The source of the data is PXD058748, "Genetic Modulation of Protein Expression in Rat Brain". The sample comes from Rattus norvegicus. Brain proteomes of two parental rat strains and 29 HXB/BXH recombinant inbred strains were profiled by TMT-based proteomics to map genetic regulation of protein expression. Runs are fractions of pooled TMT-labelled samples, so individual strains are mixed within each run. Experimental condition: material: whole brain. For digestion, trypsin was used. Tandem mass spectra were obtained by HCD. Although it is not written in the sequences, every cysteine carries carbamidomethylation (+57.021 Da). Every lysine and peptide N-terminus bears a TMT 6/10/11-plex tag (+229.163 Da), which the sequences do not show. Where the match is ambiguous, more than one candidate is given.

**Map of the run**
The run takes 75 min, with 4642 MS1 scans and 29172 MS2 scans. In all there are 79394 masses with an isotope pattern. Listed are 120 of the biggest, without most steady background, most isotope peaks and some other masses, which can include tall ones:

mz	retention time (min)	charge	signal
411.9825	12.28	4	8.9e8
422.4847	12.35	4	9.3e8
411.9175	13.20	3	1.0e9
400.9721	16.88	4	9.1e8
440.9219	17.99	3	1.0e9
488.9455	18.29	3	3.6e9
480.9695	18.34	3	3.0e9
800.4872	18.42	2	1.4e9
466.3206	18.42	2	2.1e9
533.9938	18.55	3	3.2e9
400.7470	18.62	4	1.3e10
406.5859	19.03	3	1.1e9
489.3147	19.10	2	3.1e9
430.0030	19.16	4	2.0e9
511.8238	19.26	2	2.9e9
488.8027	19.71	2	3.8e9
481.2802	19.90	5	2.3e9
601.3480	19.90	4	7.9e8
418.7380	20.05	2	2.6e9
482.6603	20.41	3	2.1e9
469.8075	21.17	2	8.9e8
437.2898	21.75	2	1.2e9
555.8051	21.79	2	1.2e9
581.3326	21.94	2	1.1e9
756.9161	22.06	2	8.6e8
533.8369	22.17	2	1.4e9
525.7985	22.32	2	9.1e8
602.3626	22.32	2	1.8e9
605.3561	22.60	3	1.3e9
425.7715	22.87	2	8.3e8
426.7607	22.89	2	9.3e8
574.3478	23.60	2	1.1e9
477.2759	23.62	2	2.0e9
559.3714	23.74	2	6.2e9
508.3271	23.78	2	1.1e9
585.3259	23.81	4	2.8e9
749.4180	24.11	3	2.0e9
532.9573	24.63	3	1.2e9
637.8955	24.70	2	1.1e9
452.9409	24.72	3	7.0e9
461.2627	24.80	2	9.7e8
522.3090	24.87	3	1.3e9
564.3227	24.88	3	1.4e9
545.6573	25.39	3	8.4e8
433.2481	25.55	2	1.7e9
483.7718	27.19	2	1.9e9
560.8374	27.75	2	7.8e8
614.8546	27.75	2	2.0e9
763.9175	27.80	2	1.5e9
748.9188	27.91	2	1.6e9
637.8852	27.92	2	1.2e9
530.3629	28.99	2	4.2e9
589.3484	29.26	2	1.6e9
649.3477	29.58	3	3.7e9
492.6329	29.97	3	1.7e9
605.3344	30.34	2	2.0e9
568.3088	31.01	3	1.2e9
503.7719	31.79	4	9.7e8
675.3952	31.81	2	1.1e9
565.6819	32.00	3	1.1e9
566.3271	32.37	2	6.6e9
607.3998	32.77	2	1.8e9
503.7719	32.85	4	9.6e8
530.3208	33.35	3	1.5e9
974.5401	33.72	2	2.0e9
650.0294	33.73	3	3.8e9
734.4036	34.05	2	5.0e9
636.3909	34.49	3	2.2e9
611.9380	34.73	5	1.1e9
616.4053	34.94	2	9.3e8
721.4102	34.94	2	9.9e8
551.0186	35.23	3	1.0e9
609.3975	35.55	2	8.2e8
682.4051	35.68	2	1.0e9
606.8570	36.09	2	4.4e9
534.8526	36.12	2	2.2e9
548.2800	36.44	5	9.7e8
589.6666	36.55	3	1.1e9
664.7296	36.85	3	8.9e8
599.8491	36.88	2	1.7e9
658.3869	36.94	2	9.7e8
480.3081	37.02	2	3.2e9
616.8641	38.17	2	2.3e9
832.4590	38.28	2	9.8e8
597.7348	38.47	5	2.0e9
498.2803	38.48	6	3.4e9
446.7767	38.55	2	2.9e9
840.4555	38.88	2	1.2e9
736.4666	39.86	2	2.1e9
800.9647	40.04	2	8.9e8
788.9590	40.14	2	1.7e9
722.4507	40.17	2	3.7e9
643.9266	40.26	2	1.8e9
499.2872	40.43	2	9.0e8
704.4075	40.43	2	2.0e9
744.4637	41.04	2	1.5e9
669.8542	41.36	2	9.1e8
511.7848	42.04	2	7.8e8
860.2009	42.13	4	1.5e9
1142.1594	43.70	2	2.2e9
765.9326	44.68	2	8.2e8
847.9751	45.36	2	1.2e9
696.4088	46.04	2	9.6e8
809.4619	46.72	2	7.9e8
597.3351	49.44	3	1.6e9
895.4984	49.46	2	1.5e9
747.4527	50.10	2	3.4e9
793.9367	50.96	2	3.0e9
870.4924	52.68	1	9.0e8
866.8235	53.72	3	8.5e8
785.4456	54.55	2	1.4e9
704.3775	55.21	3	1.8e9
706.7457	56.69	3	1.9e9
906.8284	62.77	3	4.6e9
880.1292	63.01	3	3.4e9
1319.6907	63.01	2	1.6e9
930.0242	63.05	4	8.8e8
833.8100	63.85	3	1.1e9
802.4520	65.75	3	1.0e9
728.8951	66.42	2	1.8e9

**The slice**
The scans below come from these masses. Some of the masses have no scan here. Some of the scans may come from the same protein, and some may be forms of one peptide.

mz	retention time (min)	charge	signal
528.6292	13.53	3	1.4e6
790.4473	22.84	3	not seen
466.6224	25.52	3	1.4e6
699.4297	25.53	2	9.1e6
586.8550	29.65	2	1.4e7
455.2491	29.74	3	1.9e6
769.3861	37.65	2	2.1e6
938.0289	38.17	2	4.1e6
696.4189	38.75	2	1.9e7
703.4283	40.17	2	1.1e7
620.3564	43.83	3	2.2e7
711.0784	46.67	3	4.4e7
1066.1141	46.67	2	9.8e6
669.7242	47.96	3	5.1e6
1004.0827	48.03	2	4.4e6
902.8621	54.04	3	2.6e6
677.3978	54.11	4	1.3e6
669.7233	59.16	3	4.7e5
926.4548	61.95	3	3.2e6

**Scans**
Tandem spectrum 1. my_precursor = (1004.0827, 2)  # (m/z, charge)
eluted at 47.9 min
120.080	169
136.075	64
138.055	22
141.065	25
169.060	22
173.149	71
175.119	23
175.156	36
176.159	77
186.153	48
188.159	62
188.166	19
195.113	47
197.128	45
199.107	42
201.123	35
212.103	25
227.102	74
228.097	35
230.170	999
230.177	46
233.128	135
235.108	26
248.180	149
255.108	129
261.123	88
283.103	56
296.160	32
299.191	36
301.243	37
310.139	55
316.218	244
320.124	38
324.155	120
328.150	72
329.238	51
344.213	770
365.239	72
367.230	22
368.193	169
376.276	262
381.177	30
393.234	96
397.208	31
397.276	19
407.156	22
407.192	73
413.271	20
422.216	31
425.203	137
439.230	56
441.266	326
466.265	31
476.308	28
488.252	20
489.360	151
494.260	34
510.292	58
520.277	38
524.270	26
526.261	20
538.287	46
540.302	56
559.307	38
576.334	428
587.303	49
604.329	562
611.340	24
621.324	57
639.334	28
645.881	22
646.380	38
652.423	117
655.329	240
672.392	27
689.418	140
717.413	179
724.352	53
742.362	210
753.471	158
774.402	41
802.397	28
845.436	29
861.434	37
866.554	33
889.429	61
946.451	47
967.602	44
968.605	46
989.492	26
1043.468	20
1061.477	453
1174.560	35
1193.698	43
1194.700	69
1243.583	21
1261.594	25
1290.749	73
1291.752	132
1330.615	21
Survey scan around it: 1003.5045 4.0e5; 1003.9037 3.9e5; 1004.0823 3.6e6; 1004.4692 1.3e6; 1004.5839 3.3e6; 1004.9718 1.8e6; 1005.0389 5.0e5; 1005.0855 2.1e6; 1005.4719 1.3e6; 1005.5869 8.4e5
Explained peaks: y1 376.28; y2 489.36; y3 652.42; y4 753.47; y5 866.55; y6 967.60; y8 1193.70; y9 1290.75; y9^2+ 645.88; b1 344.21; b2 441.27; b3 604.33; b4 717.41; b3-NH3 587.30; a1 316.22; a2 413.27; a3 576.33; a4 689.42; int. PET-H2O 310.14; int. PPE 324.16; int. PET 328.15; int. PPET 425.20; int. PPETI 538.29; int. PPETIT 639.33; imm Y 136.08; cleaved tag 230.17; y6 M+1 968.61
Best candidate: NPYLPPETITYLK
Conf.: 99%
Alternative assignments: nothing close
From: Apolipoprotein D (Apod, P23593)

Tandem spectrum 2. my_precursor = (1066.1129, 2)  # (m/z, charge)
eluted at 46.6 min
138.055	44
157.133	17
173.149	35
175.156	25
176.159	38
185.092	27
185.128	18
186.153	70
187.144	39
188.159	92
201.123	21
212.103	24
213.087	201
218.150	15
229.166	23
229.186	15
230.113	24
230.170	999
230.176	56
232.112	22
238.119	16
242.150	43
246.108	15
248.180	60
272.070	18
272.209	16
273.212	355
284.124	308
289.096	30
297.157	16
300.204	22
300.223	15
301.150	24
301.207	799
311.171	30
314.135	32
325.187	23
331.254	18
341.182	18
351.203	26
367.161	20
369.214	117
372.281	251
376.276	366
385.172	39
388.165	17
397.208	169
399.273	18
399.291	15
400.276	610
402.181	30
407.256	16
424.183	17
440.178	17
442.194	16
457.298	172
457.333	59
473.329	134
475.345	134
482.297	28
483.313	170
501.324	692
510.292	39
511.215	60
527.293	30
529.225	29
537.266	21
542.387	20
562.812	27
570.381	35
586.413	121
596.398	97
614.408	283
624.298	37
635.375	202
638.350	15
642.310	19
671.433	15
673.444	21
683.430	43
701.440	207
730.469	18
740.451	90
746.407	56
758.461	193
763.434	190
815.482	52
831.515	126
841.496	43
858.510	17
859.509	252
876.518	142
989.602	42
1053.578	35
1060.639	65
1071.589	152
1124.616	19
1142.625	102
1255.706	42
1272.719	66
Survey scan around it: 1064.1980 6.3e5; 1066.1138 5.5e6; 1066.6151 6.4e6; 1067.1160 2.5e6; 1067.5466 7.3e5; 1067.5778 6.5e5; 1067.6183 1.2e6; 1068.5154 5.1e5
Explained peaks: y1 376.28; y2 475.35; y3 635.38; y4 763.43; y5 876.52; y6 989.60; y7 1060.64; y9 1272.72; b1 301.21; b2 400.28; b3 501.32; b4 614.41; b5 701.44; b6 758.46; b7 859.51; b9 1071.59; b10 1142.63; b11 1255.71; y2-H2O 457.33; y4-NH3 746.41; b3-H2O 483.31; b4-H2O 596.40; b5-H2O 683.43; b6-H2O 740.45; b7-H2O 841.50; b9-H2O 1053.58; b10-H2O 1124.62; a1 273.21; a2 372.28; a3 473.33; a4 586.41; a5 673.44; a6 730.47; a7 831.52; int. AI-CO 157.13; int. PD-CO 185.09; int. AI 185.13; int. VT 201.12; int. PD 213.09; int. IQ 242.15; int. SGT 246.11; int. PDA 284.12; int. QC 289.10; int. TPD 314.14; int. TPDA 385.17; int. QCV 388.17; int. PDAI 397.21; int. IQC 402.18; int. PDAII 510.29; int. PDAIIQ 638.35; cleaved tag 230.17
Best candidate: AVTISGTPDAIIQCVK
Conf.: 99%
Alternative assignments: nothing close
From: Poly(rC) binding protein 3 (Pcbp3, A0ABK0LBV7)

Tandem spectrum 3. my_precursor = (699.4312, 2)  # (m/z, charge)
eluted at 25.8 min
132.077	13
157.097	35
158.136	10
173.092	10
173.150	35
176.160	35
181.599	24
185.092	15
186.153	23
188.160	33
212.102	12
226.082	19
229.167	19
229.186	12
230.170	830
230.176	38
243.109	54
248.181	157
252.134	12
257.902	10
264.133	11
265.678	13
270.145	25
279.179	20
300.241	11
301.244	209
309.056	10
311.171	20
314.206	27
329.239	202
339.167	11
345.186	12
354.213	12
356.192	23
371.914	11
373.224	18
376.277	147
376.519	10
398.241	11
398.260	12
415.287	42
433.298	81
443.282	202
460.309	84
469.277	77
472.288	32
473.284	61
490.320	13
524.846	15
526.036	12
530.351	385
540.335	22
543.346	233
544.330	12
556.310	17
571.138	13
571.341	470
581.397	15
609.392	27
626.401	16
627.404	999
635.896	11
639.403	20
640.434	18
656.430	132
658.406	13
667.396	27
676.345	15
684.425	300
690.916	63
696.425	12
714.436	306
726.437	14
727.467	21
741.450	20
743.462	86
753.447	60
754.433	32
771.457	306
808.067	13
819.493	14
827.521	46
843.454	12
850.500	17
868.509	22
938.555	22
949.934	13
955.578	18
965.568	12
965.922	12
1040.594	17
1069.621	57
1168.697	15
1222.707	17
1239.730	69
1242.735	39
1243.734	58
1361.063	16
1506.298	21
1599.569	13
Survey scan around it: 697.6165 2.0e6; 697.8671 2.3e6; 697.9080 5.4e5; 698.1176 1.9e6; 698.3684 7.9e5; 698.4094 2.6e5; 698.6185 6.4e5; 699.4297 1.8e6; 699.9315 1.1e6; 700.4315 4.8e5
Explained peaks: y1 376.28; y2 433.30; y3 530.35; y4 627.40; y4^2+ 314.21; y5 714.44; y6 827.52; y7 955.58; y8 1069.62; b1 329.24; b2 443.28; b3 571.34; b4 684.43; b5 771.46; b6 868.51; b7 965.57; y4-H2O 609.39; y5-H2O 696.43; y7-NH3 938.56; b4-NH3 667.40; b5-H2O 753.45; b5-NH3 754.43; b6-H2O 850.50; a1 301.24; a2 415.29; a3 543.35; a4 656.43; a5 743.46; parent-NH3^2+ 690.92; int. SP-CO 157.10; int. SP 185.09; int. NQ 243.11; int. PPG 252.13; int. SPPG 339.17; int. NQL 356.19; cleaved tag 230.17
Best candidate: VNQLSPPGK
Conf.: 99%
Alternative assignments: nothing close
From: BMP/retinoic acid-inducible neural-specific protein 2 (Brinp2, Q8K1M8)

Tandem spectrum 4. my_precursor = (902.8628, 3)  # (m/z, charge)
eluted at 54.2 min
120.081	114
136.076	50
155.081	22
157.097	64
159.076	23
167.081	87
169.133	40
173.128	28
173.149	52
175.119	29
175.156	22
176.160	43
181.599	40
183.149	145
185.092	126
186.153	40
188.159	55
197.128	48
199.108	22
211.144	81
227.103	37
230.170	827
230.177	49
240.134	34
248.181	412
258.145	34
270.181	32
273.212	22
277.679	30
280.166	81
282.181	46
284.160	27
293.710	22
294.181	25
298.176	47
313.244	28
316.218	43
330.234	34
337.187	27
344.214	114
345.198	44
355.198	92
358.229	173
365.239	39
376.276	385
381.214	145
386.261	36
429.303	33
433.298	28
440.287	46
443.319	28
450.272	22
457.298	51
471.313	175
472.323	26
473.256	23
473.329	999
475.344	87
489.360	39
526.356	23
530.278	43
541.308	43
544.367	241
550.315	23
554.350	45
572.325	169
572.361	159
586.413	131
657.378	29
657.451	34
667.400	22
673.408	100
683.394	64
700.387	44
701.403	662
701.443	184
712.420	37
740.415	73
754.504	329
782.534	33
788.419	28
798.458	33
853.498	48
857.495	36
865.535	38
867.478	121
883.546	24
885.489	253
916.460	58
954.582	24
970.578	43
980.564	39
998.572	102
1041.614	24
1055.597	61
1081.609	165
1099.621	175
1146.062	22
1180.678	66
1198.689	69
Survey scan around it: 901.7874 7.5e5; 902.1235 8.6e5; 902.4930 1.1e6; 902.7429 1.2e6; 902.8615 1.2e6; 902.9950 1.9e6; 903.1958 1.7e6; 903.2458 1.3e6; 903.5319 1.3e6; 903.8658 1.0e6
Explained peaks: y1 376.28; y2 473.33; y3 544.37; y4 657.45; y5 754.50; y6 883.55; y7 954.58; y8 1041.61; b1 358.23; b2 471.31; b3 572.36; b4 701.40; b5 798.46; b6 885.49; b7 998.57; b8 1099.62; b9 1198.69; y3-H2O 526.36; y6-H2O 865.54; b3-H2O 554.35; b4-H2O 683.39; b6-H2O 867.48; b7-H2O 980.56; b8-H2O 1081.61; b9-H2O 1180.68; a1 330.23; a2 443.32; a4 673.41; a6 857.50; a7 970.58; int. PS-CO 157.10; int. SA 159.08; int. PS-H2O 167.08; int. VP-CO 169.13; int. PL-CO 183.15; int. PS 185.09; int. VP 197.13; int. EP-CO 199.11; int. PL 211.14; int. EP 227.10; int. SIG-H2O 240.13; int. SIG 258.15; int. PSI-H2O 280.17; int. PLA 282.18; int. VPS 284.16; int. PSI 298.18; int. PSIG 355.20; cleaved tag 230.17
Best candidate: QITEPSITVPSIGLSAEPLAPK
Conf.: 99%
Alternative assignments: nothing close
From: Microtubule-associated protein 2 (Map2, P15146)

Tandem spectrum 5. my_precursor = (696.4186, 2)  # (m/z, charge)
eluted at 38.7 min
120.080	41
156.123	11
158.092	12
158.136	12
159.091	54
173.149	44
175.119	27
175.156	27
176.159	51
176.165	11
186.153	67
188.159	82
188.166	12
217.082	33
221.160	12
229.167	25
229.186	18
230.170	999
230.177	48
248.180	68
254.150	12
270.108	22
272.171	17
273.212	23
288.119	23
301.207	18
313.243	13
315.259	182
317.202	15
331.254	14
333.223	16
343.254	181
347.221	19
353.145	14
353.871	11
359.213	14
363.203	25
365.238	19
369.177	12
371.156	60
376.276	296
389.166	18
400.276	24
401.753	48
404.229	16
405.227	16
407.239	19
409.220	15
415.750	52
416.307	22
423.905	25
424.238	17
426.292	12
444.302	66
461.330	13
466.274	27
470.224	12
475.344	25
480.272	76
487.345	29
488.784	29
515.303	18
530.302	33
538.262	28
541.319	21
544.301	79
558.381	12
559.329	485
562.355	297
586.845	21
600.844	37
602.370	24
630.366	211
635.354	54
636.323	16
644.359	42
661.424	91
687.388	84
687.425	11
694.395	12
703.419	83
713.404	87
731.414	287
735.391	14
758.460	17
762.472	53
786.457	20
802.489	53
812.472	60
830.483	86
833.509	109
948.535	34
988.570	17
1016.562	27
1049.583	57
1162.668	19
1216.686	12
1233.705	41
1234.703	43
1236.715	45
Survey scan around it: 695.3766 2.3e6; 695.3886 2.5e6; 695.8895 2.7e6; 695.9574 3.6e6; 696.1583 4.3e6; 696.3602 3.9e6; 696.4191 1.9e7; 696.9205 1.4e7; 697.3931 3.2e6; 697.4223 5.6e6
Explained peaks: y1 376.28; y2 562.36; y3 661.42; y4 762.47; y5 833.51; y6 948.54; y7 1049.58; b1 343.25; b2 444.30; b3 559.33; b4 630.37; b5 731.41; b6 830.48; b7 1016.56; b2-H2O 426.29; b3-H2O 541.32; b5-H2O 713.40; b6-H2O 812.47; a1 315.26; a2 416.31; a4 602.37; a5 703.42; a6 802.49; a7 988.57; int. TD 217.08; int. TDA-H2O 270.11; int. TDA 288.12; int. TDAT 389.17; imm W 159.09; cleaved tag 230.17
Best candidate: LTDATVWK
Conf.: 99%
Alternative assignments: nothing close
From: Sodium- and chloride-dependent glycine transporter 2 (Slc6a5, P58295)

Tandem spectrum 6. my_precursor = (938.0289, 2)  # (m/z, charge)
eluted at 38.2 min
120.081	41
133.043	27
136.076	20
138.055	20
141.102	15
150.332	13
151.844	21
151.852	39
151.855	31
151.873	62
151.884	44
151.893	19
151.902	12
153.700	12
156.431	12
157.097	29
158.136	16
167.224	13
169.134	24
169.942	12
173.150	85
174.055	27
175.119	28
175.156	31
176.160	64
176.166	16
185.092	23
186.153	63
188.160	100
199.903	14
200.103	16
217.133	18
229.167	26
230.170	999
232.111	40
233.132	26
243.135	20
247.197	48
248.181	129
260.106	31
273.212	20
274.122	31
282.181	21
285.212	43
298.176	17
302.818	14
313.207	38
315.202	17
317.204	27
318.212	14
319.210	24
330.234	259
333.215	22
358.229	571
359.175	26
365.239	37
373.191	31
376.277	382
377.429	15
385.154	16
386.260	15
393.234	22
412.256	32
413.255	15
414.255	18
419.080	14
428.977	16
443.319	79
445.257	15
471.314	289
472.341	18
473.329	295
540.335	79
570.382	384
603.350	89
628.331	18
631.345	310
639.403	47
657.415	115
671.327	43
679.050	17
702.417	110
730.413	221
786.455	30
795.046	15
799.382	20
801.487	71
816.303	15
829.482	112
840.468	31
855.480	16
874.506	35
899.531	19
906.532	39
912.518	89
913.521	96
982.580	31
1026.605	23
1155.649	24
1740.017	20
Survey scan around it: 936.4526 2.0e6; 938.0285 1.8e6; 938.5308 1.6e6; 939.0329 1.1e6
Explained peaks: y1 376.28; y2 473.33; y3 570.38; y4 657.42; y5 786.46; b1 358.23; b2 471.31; b3 631.35; b4 730.41; b5 829.48; y4-H2O 639.40; y7-CH4SO 982.58; b6-CH4SO 912.52; a1 330.23; a2 443.32; a3 603.35; a4 702.42; a5 801.49; int. SP-CO 157.10; int. SP 185.09; int. CV-CO 232.11; int. LE 243.14; int. CV 260.11; int. IC 274.12; int. CVV 359.18; int. ICV 373.19; imm C(cam) 133.04; cleaved tag 230.17; b6-CH4SO M+1 913.52
Best candidate: QICVVM(ox)LESPPK
Conf.: 99%
Alternative assignments: nothing close
From: Poly(rC) binding protein 3 (Pcbp3, A0ABK0LBV7)

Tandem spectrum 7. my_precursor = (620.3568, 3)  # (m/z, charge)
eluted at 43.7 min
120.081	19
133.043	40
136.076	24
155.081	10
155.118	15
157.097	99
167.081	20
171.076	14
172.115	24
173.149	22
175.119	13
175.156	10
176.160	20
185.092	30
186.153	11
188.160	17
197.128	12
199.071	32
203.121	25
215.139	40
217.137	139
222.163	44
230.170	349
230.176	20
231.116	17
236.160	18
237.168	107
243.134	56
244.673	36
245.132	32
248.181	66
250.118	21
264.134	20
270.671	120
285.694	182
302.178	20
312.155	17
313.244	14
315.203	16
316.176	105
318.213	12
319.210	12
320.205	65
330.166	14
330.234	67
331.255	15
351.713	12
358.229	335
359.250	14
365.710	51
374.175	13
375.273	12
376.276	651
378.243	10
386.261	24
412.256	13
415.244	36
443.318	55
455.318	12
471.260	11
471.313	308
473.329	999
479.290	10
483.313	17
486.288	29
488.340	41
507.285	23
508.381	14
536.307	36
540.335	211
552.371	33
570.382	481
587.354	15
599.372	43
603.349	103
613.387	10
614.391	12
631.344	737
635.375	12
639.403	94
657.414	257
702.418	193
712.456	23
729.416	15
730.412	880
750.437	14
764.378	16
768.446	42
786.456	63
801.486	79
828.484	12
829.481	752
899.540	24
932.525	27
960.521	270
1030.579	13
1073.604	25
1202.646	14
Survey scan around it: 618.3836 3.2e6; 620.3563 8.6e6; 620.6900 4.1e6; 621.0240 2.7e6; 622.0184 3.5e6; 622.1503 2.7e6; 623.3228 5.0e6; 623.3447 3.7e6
Compared with scan 6, the neutral mass is about 15.99 Da lighter. Shared peaks include scan 6's b3, b4, b5, y1, y2, y3, y4 and y5.
Explained peaks: y1 376.28; y2 473.33; y2^2+ 237.17; y3 570.38; y3^2+ 285.69; y4 657.41; y5 786.46; y6 899.54; y7 1030.58; b1 358.23; b2 471.31; b3 631.34; b4 730.41; b5 829.48; b6 960.52; b7 1073.60; b8 1202.65; y1-NH3 359.25; y2-H2O 455.32; y3-H2O 552.37; y4-H2O 639.40; y4-H2O^2+ 320.21; y5-H2O 768.45; y7-NH3^2+ 507.29; a1 330.23; a2 443.32; a3 603.35; a4 702.42; a5 801.49; a6 932.53; int. SP-CO 157.10; int. SP-H2O 167.08; int. SP 185.09; int. VM-CO 203.12; int. LE-CO 215.14; int. ML-CO 217.14; int. VM 231.12; int. LE 243.13; int. ML 245.13; int. LES-H2O 312.16; int. LES 330.17; int. MLE 374.18; imm C(cam) 133.04; cleaved tag 230.17
Best candidate: QICVVMLESPPK
Conf.: 99%
Alternative assignments: nothing close
From: Poly(rC) binding protein 3 (Pcbp3, A0ABK0LBV7)

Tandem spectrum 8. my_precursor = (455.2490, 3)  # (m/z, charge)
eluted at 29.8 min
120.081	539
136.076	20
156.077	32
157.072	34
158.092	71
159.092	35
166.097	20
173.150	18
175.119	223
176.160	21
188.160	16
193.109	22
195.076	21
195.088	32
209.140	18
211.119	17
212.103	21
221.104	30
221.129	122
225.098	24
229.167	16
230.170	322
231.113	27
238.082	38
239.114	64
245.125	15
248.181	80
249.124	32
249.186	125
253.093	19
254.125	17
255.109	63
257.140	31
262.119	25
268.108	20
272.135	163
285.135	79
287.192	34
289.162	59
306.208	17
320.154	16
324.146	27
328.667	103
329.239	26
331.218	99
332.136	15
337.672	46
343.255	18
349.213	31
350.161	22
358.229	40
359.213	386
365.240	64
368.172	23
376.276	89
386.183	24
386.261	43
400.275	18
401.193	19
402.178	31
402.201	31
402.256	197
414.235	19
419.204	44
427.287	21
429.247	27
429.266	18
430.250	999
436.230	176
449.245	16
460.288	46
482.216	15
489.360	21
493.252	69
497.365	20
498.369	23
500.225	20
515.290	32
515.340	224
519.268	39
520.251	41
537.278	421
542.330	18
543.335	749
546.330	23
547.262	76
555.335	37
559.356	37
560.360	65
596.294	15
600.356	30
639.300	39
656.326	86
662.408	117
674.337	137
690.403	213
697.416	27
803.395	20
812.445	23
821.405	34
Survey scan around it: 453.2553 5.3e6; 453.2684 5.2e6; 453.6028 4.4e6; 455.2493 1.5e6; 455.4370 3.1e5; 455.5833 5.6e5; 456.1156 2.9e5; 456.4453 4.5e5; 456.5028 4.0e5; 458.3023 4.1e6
Explained peaks: y1 175.12; y2 289.16; y3 436.23; y4 537.28; y5 674.34; y5^2+ 337.67; y6 821.41; b1 359.21; b2 430.25; b3 543.34; b4 690.40; b5^2+ 414.24; y1-NH3 158.09; y2-NH3 272.14; y3-NH3 419.20; y4-H2O 519.27; y4-NH3 520.25; y5-H2O 656.33; y5-H2O^2+ 328.67; y6-H2O 803.40; y6-H2O^2+ 402.20; a1 331.22; a2 402.26; a3 515.34; a4 662.41; parent-H2O^3+ 449.25; int. HT-CO 211.12; int. HT-H2O 221.10; int. TF-CO 221.13; int. TF-H2O 231.11; int. HT 239.11; int. TF 249.12; int. FH-CO 257.14; int. FN 262.12; int. FH 285.14; int. FHT-H2O 368.17; int. FHT 386.18; int. HTFN 500.23; imm F 120.08; cleaved tag 230.17
Best candidate: EALFHTFNR
Conf.: 99%
Alternative assignments: nothing close
From: Rho GTPase-activating protein 10 (Arhgap10, A6IYL0)

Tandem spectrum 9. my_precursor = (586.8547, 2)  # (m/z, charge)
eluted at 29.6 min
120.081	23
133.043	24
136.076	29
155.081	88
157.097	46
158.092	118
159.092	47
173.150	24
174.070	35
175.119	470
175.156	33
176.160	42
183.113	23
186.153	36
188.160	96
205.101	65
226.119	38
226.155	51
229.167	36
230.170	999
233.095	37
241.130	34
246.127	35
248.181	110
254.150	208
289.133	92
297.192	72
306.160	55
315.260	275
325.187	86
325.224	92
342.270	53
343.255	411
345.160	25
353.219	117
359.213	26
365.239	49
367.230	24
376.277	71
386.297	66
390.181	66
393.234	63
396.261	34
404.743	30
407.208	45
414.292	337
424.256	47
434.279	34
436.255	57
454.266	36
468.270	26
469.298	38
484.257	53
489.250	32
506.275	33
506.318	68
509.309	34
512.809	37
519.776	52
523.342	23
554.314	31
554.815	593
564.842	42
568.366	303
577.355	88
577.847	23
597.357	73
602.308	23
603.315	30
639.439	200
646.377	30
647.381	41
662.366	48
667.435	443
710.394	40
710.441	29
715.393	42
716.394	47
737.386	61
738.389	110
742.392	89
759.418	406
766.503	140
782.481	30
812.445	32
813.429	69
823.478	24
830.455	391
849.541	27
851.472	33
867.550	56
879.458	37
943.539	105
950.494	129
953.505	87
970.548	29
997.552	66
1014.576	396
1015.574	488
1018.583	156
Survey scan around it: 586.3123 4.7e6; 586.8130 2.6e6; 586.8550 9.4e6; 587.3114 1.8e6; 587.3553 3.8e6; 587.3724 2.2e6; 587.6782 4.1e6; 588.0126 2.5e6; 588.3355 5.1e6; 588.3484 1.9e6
Explained peaks: y1 175.12; y2 306.16; y3 407.21; y4 506.28; y6 662.37; y7 759.42; y8 830.46; b1 343.26; b2 414.29; b4 568.37; b5 667.44; b6 766.50; b7 867.55; y1-NH3 158.09; y2-NH3 289.13; y3-NH3 390.18; y4-NH3 489.25; y7-NH3 742.39; y8-H2O 812.45; y8-NH3 813.43; b7-H2O 849.54; a1 315.26; a2 386.30; a5 639.44; parent-H2O^2+ 577.85; int. APG 226.12; int. PGV 254.15; int. APGV 325.19; int. PGVV 353.22; int. PGVVT 454.27; cleaved tag 230.17
Best candidate: IAPGVVTMR
Conf.: 99%
Alternative assignments: nothing close
From: Deubiquitinating protein VCPIP1 (Vcpip1, Q8CF97)

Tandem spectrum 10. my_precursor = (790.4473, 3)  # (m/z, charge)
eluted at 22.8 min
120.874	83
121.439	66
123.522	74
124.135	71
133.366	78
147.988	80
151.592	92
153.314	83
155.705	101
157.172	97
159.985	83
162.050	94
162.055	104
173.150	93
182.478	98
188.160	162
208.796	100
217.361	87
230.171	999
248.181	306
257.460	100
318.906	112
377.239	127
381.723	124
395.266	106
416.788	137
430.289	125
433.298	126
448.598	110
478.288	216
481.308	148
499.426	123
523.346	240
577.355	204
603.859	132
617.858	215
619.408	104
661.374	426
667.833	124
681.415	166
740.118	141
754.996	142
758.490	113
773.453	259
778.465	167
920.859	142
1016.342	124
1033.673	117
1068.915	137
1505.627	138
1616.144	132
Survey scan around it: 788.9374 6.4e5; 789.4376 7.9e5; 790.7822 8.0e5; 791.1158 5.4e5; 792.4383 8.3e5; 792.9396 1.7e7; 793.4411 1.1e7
Explained peaks: y2 523.35; y4 681.42; y5 778.47; b3^2+ 395.27; b5^2+ 481.31; b8^2+ 617.86; b9^2+ 661.37; y3-NH3 577.36; cleaved tag 230.17
Best candidate: KTTATSGESAQAPSAFK
Conf.: 90%
Alternative assignments: nothing close
From: Microtubule-associated protein 2 (Map2, P15146)

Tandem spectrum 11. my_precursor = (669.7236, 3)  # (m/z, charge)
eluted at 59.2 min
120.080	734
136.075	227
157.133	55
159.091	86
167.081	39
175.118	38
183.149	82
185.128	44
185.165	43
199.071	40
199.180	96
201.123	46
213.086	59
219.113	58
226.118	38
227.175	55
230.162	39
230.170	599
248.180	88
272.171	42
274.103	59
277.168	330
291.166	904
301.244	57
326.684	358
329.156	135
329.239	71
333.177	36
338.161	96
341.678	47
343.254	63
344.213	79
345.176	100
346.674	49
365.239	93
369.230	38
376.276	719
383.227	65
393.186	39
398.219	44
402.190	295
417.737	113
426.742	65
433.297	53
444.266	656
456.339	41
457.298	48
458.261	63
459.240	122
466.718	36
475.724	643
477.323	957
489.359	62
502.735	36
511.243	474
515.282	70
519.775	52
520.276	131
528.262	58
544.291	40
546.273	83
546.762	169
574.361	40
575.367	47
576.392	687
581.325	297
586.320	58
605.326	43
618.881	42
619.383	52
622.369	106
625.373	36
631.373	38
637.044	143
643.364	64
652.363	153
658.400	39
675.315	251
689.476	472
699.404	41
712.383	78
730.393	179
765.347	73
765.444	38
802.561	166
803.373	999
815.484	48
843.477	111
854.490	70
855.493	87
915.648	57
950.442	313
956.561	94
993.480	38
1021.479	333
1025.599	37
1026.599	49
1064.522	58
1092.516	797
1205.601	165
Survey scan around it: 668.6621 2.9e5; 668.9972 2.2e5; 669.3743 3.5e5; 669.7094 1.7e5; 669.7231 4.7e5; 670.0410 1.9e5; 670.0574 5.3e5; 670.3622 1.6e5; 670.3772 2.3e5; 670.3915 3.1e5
Explained peaks: y1 376.28; y2 477.32; y3 576.39; y4 689.48; y5 802.56; y6 915.65; b1 344.21; b2 459.24; b3 546.27; b4 675.32; b5 803.37; b6 950.44; b7 1021.48; b8 1092.52; b9 1205.60; y2-H2O^2+ 230.16; b3-H2O 528.26; a7 993.48; a8 1064.52; int. AL-CO 157.13; int. AL 185.13; int. LL-CO 199.18; int. VT 201.12; int. FA 219.11; int. LL 227.18; imm F 120.08; cleaved tag 230.17
Best candidate: NDSEQFAALLLVTK
Conf.: 99%
Alternative assignments: nothing close
From: Neurochondrin (Ncdn, O35095)

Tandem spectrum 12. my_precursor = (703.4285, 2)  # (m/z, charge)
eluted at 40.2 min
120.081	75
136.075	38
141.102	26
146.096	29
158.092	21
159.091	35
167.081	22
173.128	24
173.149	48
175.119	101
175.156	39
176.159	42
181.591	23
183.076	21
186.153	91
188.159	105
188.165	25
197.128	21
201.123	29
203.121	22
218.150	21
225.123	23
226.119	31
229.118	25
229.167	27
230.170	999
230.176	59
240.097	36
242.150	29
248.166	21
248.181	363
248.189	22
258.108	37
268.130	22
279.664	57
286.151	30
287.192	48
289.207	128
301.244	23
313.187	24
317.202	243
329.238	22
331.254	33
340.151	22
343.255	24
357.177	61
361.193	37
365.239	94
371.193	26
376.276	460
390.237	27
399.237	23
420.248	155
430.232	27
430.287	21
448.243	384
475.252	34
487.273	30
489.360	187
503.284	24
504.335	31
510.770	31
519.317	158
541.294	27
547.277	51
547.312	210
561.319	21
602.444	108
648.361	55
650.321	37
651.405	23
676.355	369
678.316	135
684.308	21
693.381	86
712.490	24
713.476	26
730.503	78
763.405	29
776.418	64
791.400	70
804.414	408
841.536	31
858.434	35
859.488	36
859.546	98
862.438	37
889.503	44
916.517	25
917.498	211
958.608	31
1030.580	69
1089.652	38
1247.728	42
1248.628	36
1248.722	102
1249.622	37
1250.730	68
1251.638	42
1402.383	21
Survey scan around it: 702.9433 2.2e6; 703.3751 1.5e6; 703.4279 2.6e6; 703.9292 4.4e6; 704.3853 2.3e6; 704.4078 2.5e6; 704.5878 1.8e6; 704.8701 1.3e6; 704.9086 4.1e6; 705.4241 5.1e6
Explained peaks: y1 376.28; y2 489.36; y3 602.44; y4 730.50; y5 859.55; y6 958.61; y7 1089.65; b1 317.20; b2 448.24; b3 547.31; b4 676.36; b5 804.41; b6 917.50; b7 1030.58; y4-H2O 712.49; y4-NH3 713.48; y5-H2O 841.54; b2-H2O 430.23; a1 289.21; a2 420.25; a3 519.32; a4 648.36; a5 776.42; a6 889.50; int. VE-CO 201.12; int. VE 229.12; int. EQ-H2O 240.10; int. QL 242.15; int. EQ 258.11; int. VEQ 357.18; int. EQL 371.19; cleaved tag 230.17
Best candidate: SMVEQLIK
Conf.: 99%
Alternative assignments: nothing close
From: Ecm29 proteasome adaptor and scaffold (Ecpas, A0A8I6A123)

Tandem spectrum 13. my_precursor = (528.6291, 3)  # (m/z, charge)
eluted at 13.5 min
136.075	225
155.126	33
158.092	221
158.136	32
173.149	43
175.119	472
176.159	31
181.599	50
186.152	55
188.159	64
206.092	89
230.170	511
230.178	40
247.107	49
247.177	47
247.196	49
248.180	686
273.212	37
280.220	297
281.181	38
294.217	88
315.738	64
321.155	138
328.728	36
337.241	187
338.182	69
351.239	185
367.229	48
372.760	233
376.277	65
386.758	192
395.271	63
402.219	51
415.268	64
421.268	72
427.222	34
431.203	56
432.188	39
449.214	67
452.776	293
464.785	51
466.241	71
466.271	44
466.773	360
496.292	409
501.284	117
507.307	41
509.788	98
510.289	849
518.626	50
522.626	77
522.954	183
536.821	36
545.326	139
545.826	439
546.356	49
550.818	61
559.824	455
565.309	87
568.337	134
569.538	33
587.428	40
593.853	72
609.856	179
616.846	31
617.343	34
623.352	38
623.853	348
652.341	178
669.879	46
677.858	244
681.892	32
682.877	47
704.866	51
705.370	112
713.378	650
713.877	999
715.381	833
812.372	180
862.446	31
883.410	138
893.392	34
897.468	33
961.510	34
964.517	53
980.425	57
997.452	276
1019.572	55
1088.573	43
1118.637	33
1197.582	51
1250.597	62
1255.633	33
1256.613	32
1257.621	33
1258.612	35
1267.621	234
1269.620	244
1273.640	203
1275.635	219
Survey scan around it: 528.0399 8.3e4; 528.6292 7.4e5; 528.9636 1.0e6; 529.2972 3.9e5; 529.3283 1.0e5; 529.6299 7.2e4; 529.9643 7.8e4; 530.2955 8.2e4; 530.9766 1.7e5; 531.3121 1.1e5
Explained peaks: y1 175.12; y2 338.18; y3 466.24; y4 565.31; y5 652.34; y6 812.37; y7 883.41; y8 997.45; b1 587.43; b1^2+ 294.22; b2^2+ 351.24; b3^2+ 386.76; b4^2+ 466.77; b5 1019.57; b5^2+ 510.29; b6 1118.64; b6^2+ 559.82; b7^2+ 623.85; y1-NH3 158.09; y2-NH3 321.16; y3-NH3 449.21; y8-NH3 980.43; b5-H2O^2+ 501.28; b6-H2O^2+ 550.82; parent-H2O^3+ 522.63; parent-NH3^3+ 522.95; imm Y 136.08; cleaved tag 230.17
Best candidate: KNACSVQYR
Conf.: 99%
Alternative assignments: nothing close
From: Dedicator of cytokinesis protein 4 (Dock4, A0A8I5ZNR8)

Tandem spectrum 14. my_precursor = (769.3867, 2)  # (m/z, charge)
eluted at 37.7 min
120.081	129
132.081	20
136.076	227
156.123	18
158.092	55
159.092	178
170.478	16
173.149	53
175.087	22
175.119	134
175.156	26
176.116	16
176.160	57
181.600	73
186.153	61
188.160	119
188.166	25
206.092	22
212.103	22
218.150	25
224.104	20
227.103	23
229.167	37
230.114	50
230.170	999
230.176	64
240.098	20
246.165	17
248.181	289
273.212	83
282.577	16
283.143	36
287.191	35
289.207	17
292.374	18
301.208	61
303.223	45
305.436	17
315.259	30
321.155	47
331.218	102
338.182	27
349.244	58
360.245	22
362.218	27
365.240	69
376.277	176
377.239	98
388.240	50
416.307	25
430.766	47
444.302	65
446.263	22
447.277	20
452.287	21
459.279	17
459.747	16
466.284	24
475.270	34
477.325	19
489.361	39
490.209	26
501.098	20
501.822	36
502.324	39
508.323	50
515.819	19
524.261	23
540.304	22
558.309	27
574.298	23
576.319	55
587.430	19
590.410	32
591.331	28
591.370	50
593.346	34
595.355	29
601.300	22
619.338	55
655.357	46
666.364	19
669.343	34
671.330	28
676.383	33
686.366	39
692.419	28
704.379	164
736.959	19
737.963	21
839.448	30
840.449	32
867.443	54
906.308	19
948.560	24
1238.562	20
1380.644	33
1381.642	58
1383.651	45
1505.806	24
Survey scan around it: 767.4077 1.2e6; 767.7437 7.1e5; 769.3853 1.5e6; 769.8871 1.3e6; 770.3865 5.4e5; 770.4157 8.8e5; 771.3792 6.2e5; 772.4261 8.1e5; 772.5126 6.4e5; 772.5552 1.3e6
Explained peaks: y1 175.12; y2 338.18; y3 524.26; y4 671.33; b1 301.21; b2 388.24; b3 475.27; b4 576.32; b5 704.38; b6 867.44; y1-NH3 158.09; y2-NH3 321.16; b4-H2O 558.31; b5-H2O 686.37; a1 273.21; a2 360.25; a3 447.28; a5 676.38; a6 839.45; imm F 120.08; imm Y 136.08; imm W 159.09; cleaved tag 230.17; a6 M+1 840.45
Best candidate: ASSTQYFWYR
Conf.: 99%
Alternative assignments: nothing close
From: Sodium- and chloride-dependent transporter XTRP3 (Slc6a20, Q64093)
Probably co-isolated: TIFTQETLK, charge 2, m/z 769.96; its peaks: y1 376.28; b2 444.30; y2 489.36; y3 590.41; b3 591.37; b4 692.42; y6 948.56

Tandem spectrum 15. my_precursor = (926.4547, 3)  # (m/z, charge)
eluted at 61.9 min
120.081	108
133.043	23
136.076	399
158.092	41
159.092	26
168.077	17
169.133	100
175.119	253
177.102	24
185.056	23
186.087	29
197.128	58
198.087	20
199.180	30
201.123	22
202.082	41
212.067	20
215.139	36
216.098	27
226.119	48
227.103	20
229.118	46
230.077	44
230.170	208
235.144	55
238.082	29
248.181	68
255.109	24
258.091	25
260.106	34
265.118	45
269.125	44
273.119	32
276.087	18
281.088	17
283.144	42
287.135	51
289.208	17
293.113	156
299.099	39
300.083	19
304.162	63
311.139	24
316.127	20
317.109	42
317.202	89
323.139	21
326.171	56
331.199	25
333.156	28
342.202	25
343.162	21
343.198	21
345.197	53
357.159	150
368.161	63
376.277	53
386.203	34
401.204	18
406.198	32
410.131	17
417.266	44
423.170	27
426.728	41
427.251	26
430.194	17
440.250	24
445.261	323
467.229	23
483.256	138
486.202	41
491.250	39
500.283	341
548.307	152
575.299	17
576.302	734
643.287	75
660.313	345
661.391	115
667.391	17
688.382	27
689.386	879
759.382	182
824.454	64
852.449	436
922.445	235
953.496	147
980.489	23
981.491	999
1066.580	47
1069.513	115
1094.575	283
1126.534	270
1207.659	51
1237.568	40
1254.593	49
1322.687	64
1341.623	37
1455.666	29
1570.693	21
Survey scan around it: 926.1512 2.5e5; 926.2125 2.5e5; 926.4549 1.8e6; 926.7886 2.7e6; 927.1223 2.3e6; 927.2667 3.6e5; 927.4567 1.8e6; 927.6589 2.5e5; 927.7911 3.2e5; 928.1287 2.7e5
Explained peaks: y1 175.12; y2 304.16; y4 500.28; y5 660.31; y6 759.38; y7 922.45; y8 1069.51; y9 1126.53; y10 1254.59; y11 1341.62; y12 1455.67; y13 1570.69; b1 317.20; b2 445.26; b3 576.30; b4 689.39; b5 852.45; b6 981.49; b7 1094.58; b8 1207.66; b9 1322.69; y1-NH3 158.09; y2-NH3 287.14; y3-NH3 386.20; y4-NH3 483.26; y5-NH3 643.29; y10-NH3 1237.57; b2-H2O 427.25; a1 289.21; a2 417.27; a3 548.31; a4 661.39; a5 824.45; a6 953.50; a7 1066.58; int. PV-CO 169.13; int. QG 186.09; int. PV 197.13; int. SQ-H2O 198.09; int. ID-CO 201.12; int. NS 202.08; int. SQ 216.10; int. ID 229.12; int. DN 230.08; int. SQG-H2O 255.11; int. CP 258.09; int. QM 260.11; int. YE-CO 265.12; int. SQG 273.12; int. FY-CO 283.14; int. YE 293.11; int. DNS-H2O 299.10; int. FY 311.14; int. DNS 317.11; int. PVE 326.17; int. QGF 333.16; int. IID 342.20; int. IDN 343.16; int. VCP 357.16; int. GFY 368.16; int. IYE 406.20; int. YVC 423.17; int. IDNS 430.19; int. GFYV 467.23; int. CPVE 486.20; imm F 120.08; imm C(cam) 133.04; imm Y 136.08; cleaved tag 230.17
Best candidate: SQMIYEIIDNSQGFYVCPVER
Conf.: 99%
Alternative assignments: nothing close
From: Phosphoserine aminotransferase (Psat1, A0A0G2KAC0)

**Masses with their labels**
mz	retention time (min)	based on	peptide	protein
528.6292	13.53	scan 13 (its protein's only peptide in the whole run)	KNACSVQYR	Dock4 (rests on one peptide)
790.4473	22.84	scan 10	KTTATSGESAQAPSAFK	Map2
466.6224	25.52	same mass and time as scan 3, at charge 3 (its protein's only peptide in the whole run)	VNQLSPPGK	Brinp2 (rests on one peptide)
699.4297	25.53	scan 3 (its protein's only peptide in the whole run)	VNQLSPPGK	Brinp2 (rests on one peptide)
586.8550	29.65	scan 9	IAPGVVTMR	Vcpip1
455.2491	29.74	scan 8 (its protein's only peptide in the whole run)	EALFHTFNR	Arhgap10 (rests on one peptide)
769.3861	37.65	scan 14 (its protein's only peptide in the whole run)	ASSTQYFWYR	Slc6a20 (rests on one peptide)
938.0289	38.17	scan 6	QICVVM(ox)LESPPK	Pcbp3
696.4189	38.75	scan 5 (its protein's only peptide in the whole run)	LTDATVWK	Slc6a5 (rests on one peptide)
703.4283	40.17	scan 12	SMVEQLIK	Ecpas
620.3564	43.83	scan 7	QICVVMLESPPK	Pcbp3
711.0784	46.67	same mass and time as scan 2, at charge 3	AVTISGTPDAIIQCVK	Pcbp3
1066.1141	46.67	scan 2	AVTISGTPDAIIQCVK	Pcbp3
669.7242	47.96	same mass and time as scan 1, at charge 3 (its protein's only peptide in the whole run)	NPYLPPETITYLK	Apod (rests on one peptide)
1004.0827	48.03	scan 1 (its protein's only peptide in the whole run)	NPYLPPETITYLK	Apod (rests on one peptide)
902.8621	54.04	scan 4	QITEPSITVPSIGLSAEPLAPK	Map2
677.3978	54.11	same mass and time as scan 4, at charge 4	QITEPSITVPSIGLSAEPLAPK	Map2
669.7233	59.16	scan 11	NDSEQFAALLLVTK	Ncdn
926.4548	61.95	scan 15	SQMIYEIIDNSQGFYVCPVER	Psat1

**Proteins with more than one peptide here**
- Scans 2, 6 and 7: 2 peptides of Poly(rC) binding protein 3 (Pcbp3, A0ABK0LBV7). These scans cover residues 233-260 of its 427 residues.
- Scans 4 and 10: 2 peptides of Microtubule-associated protein 2 (Map2, P15146). These scans cover residues 239-260 and 1512-1528 of its 1861 residues.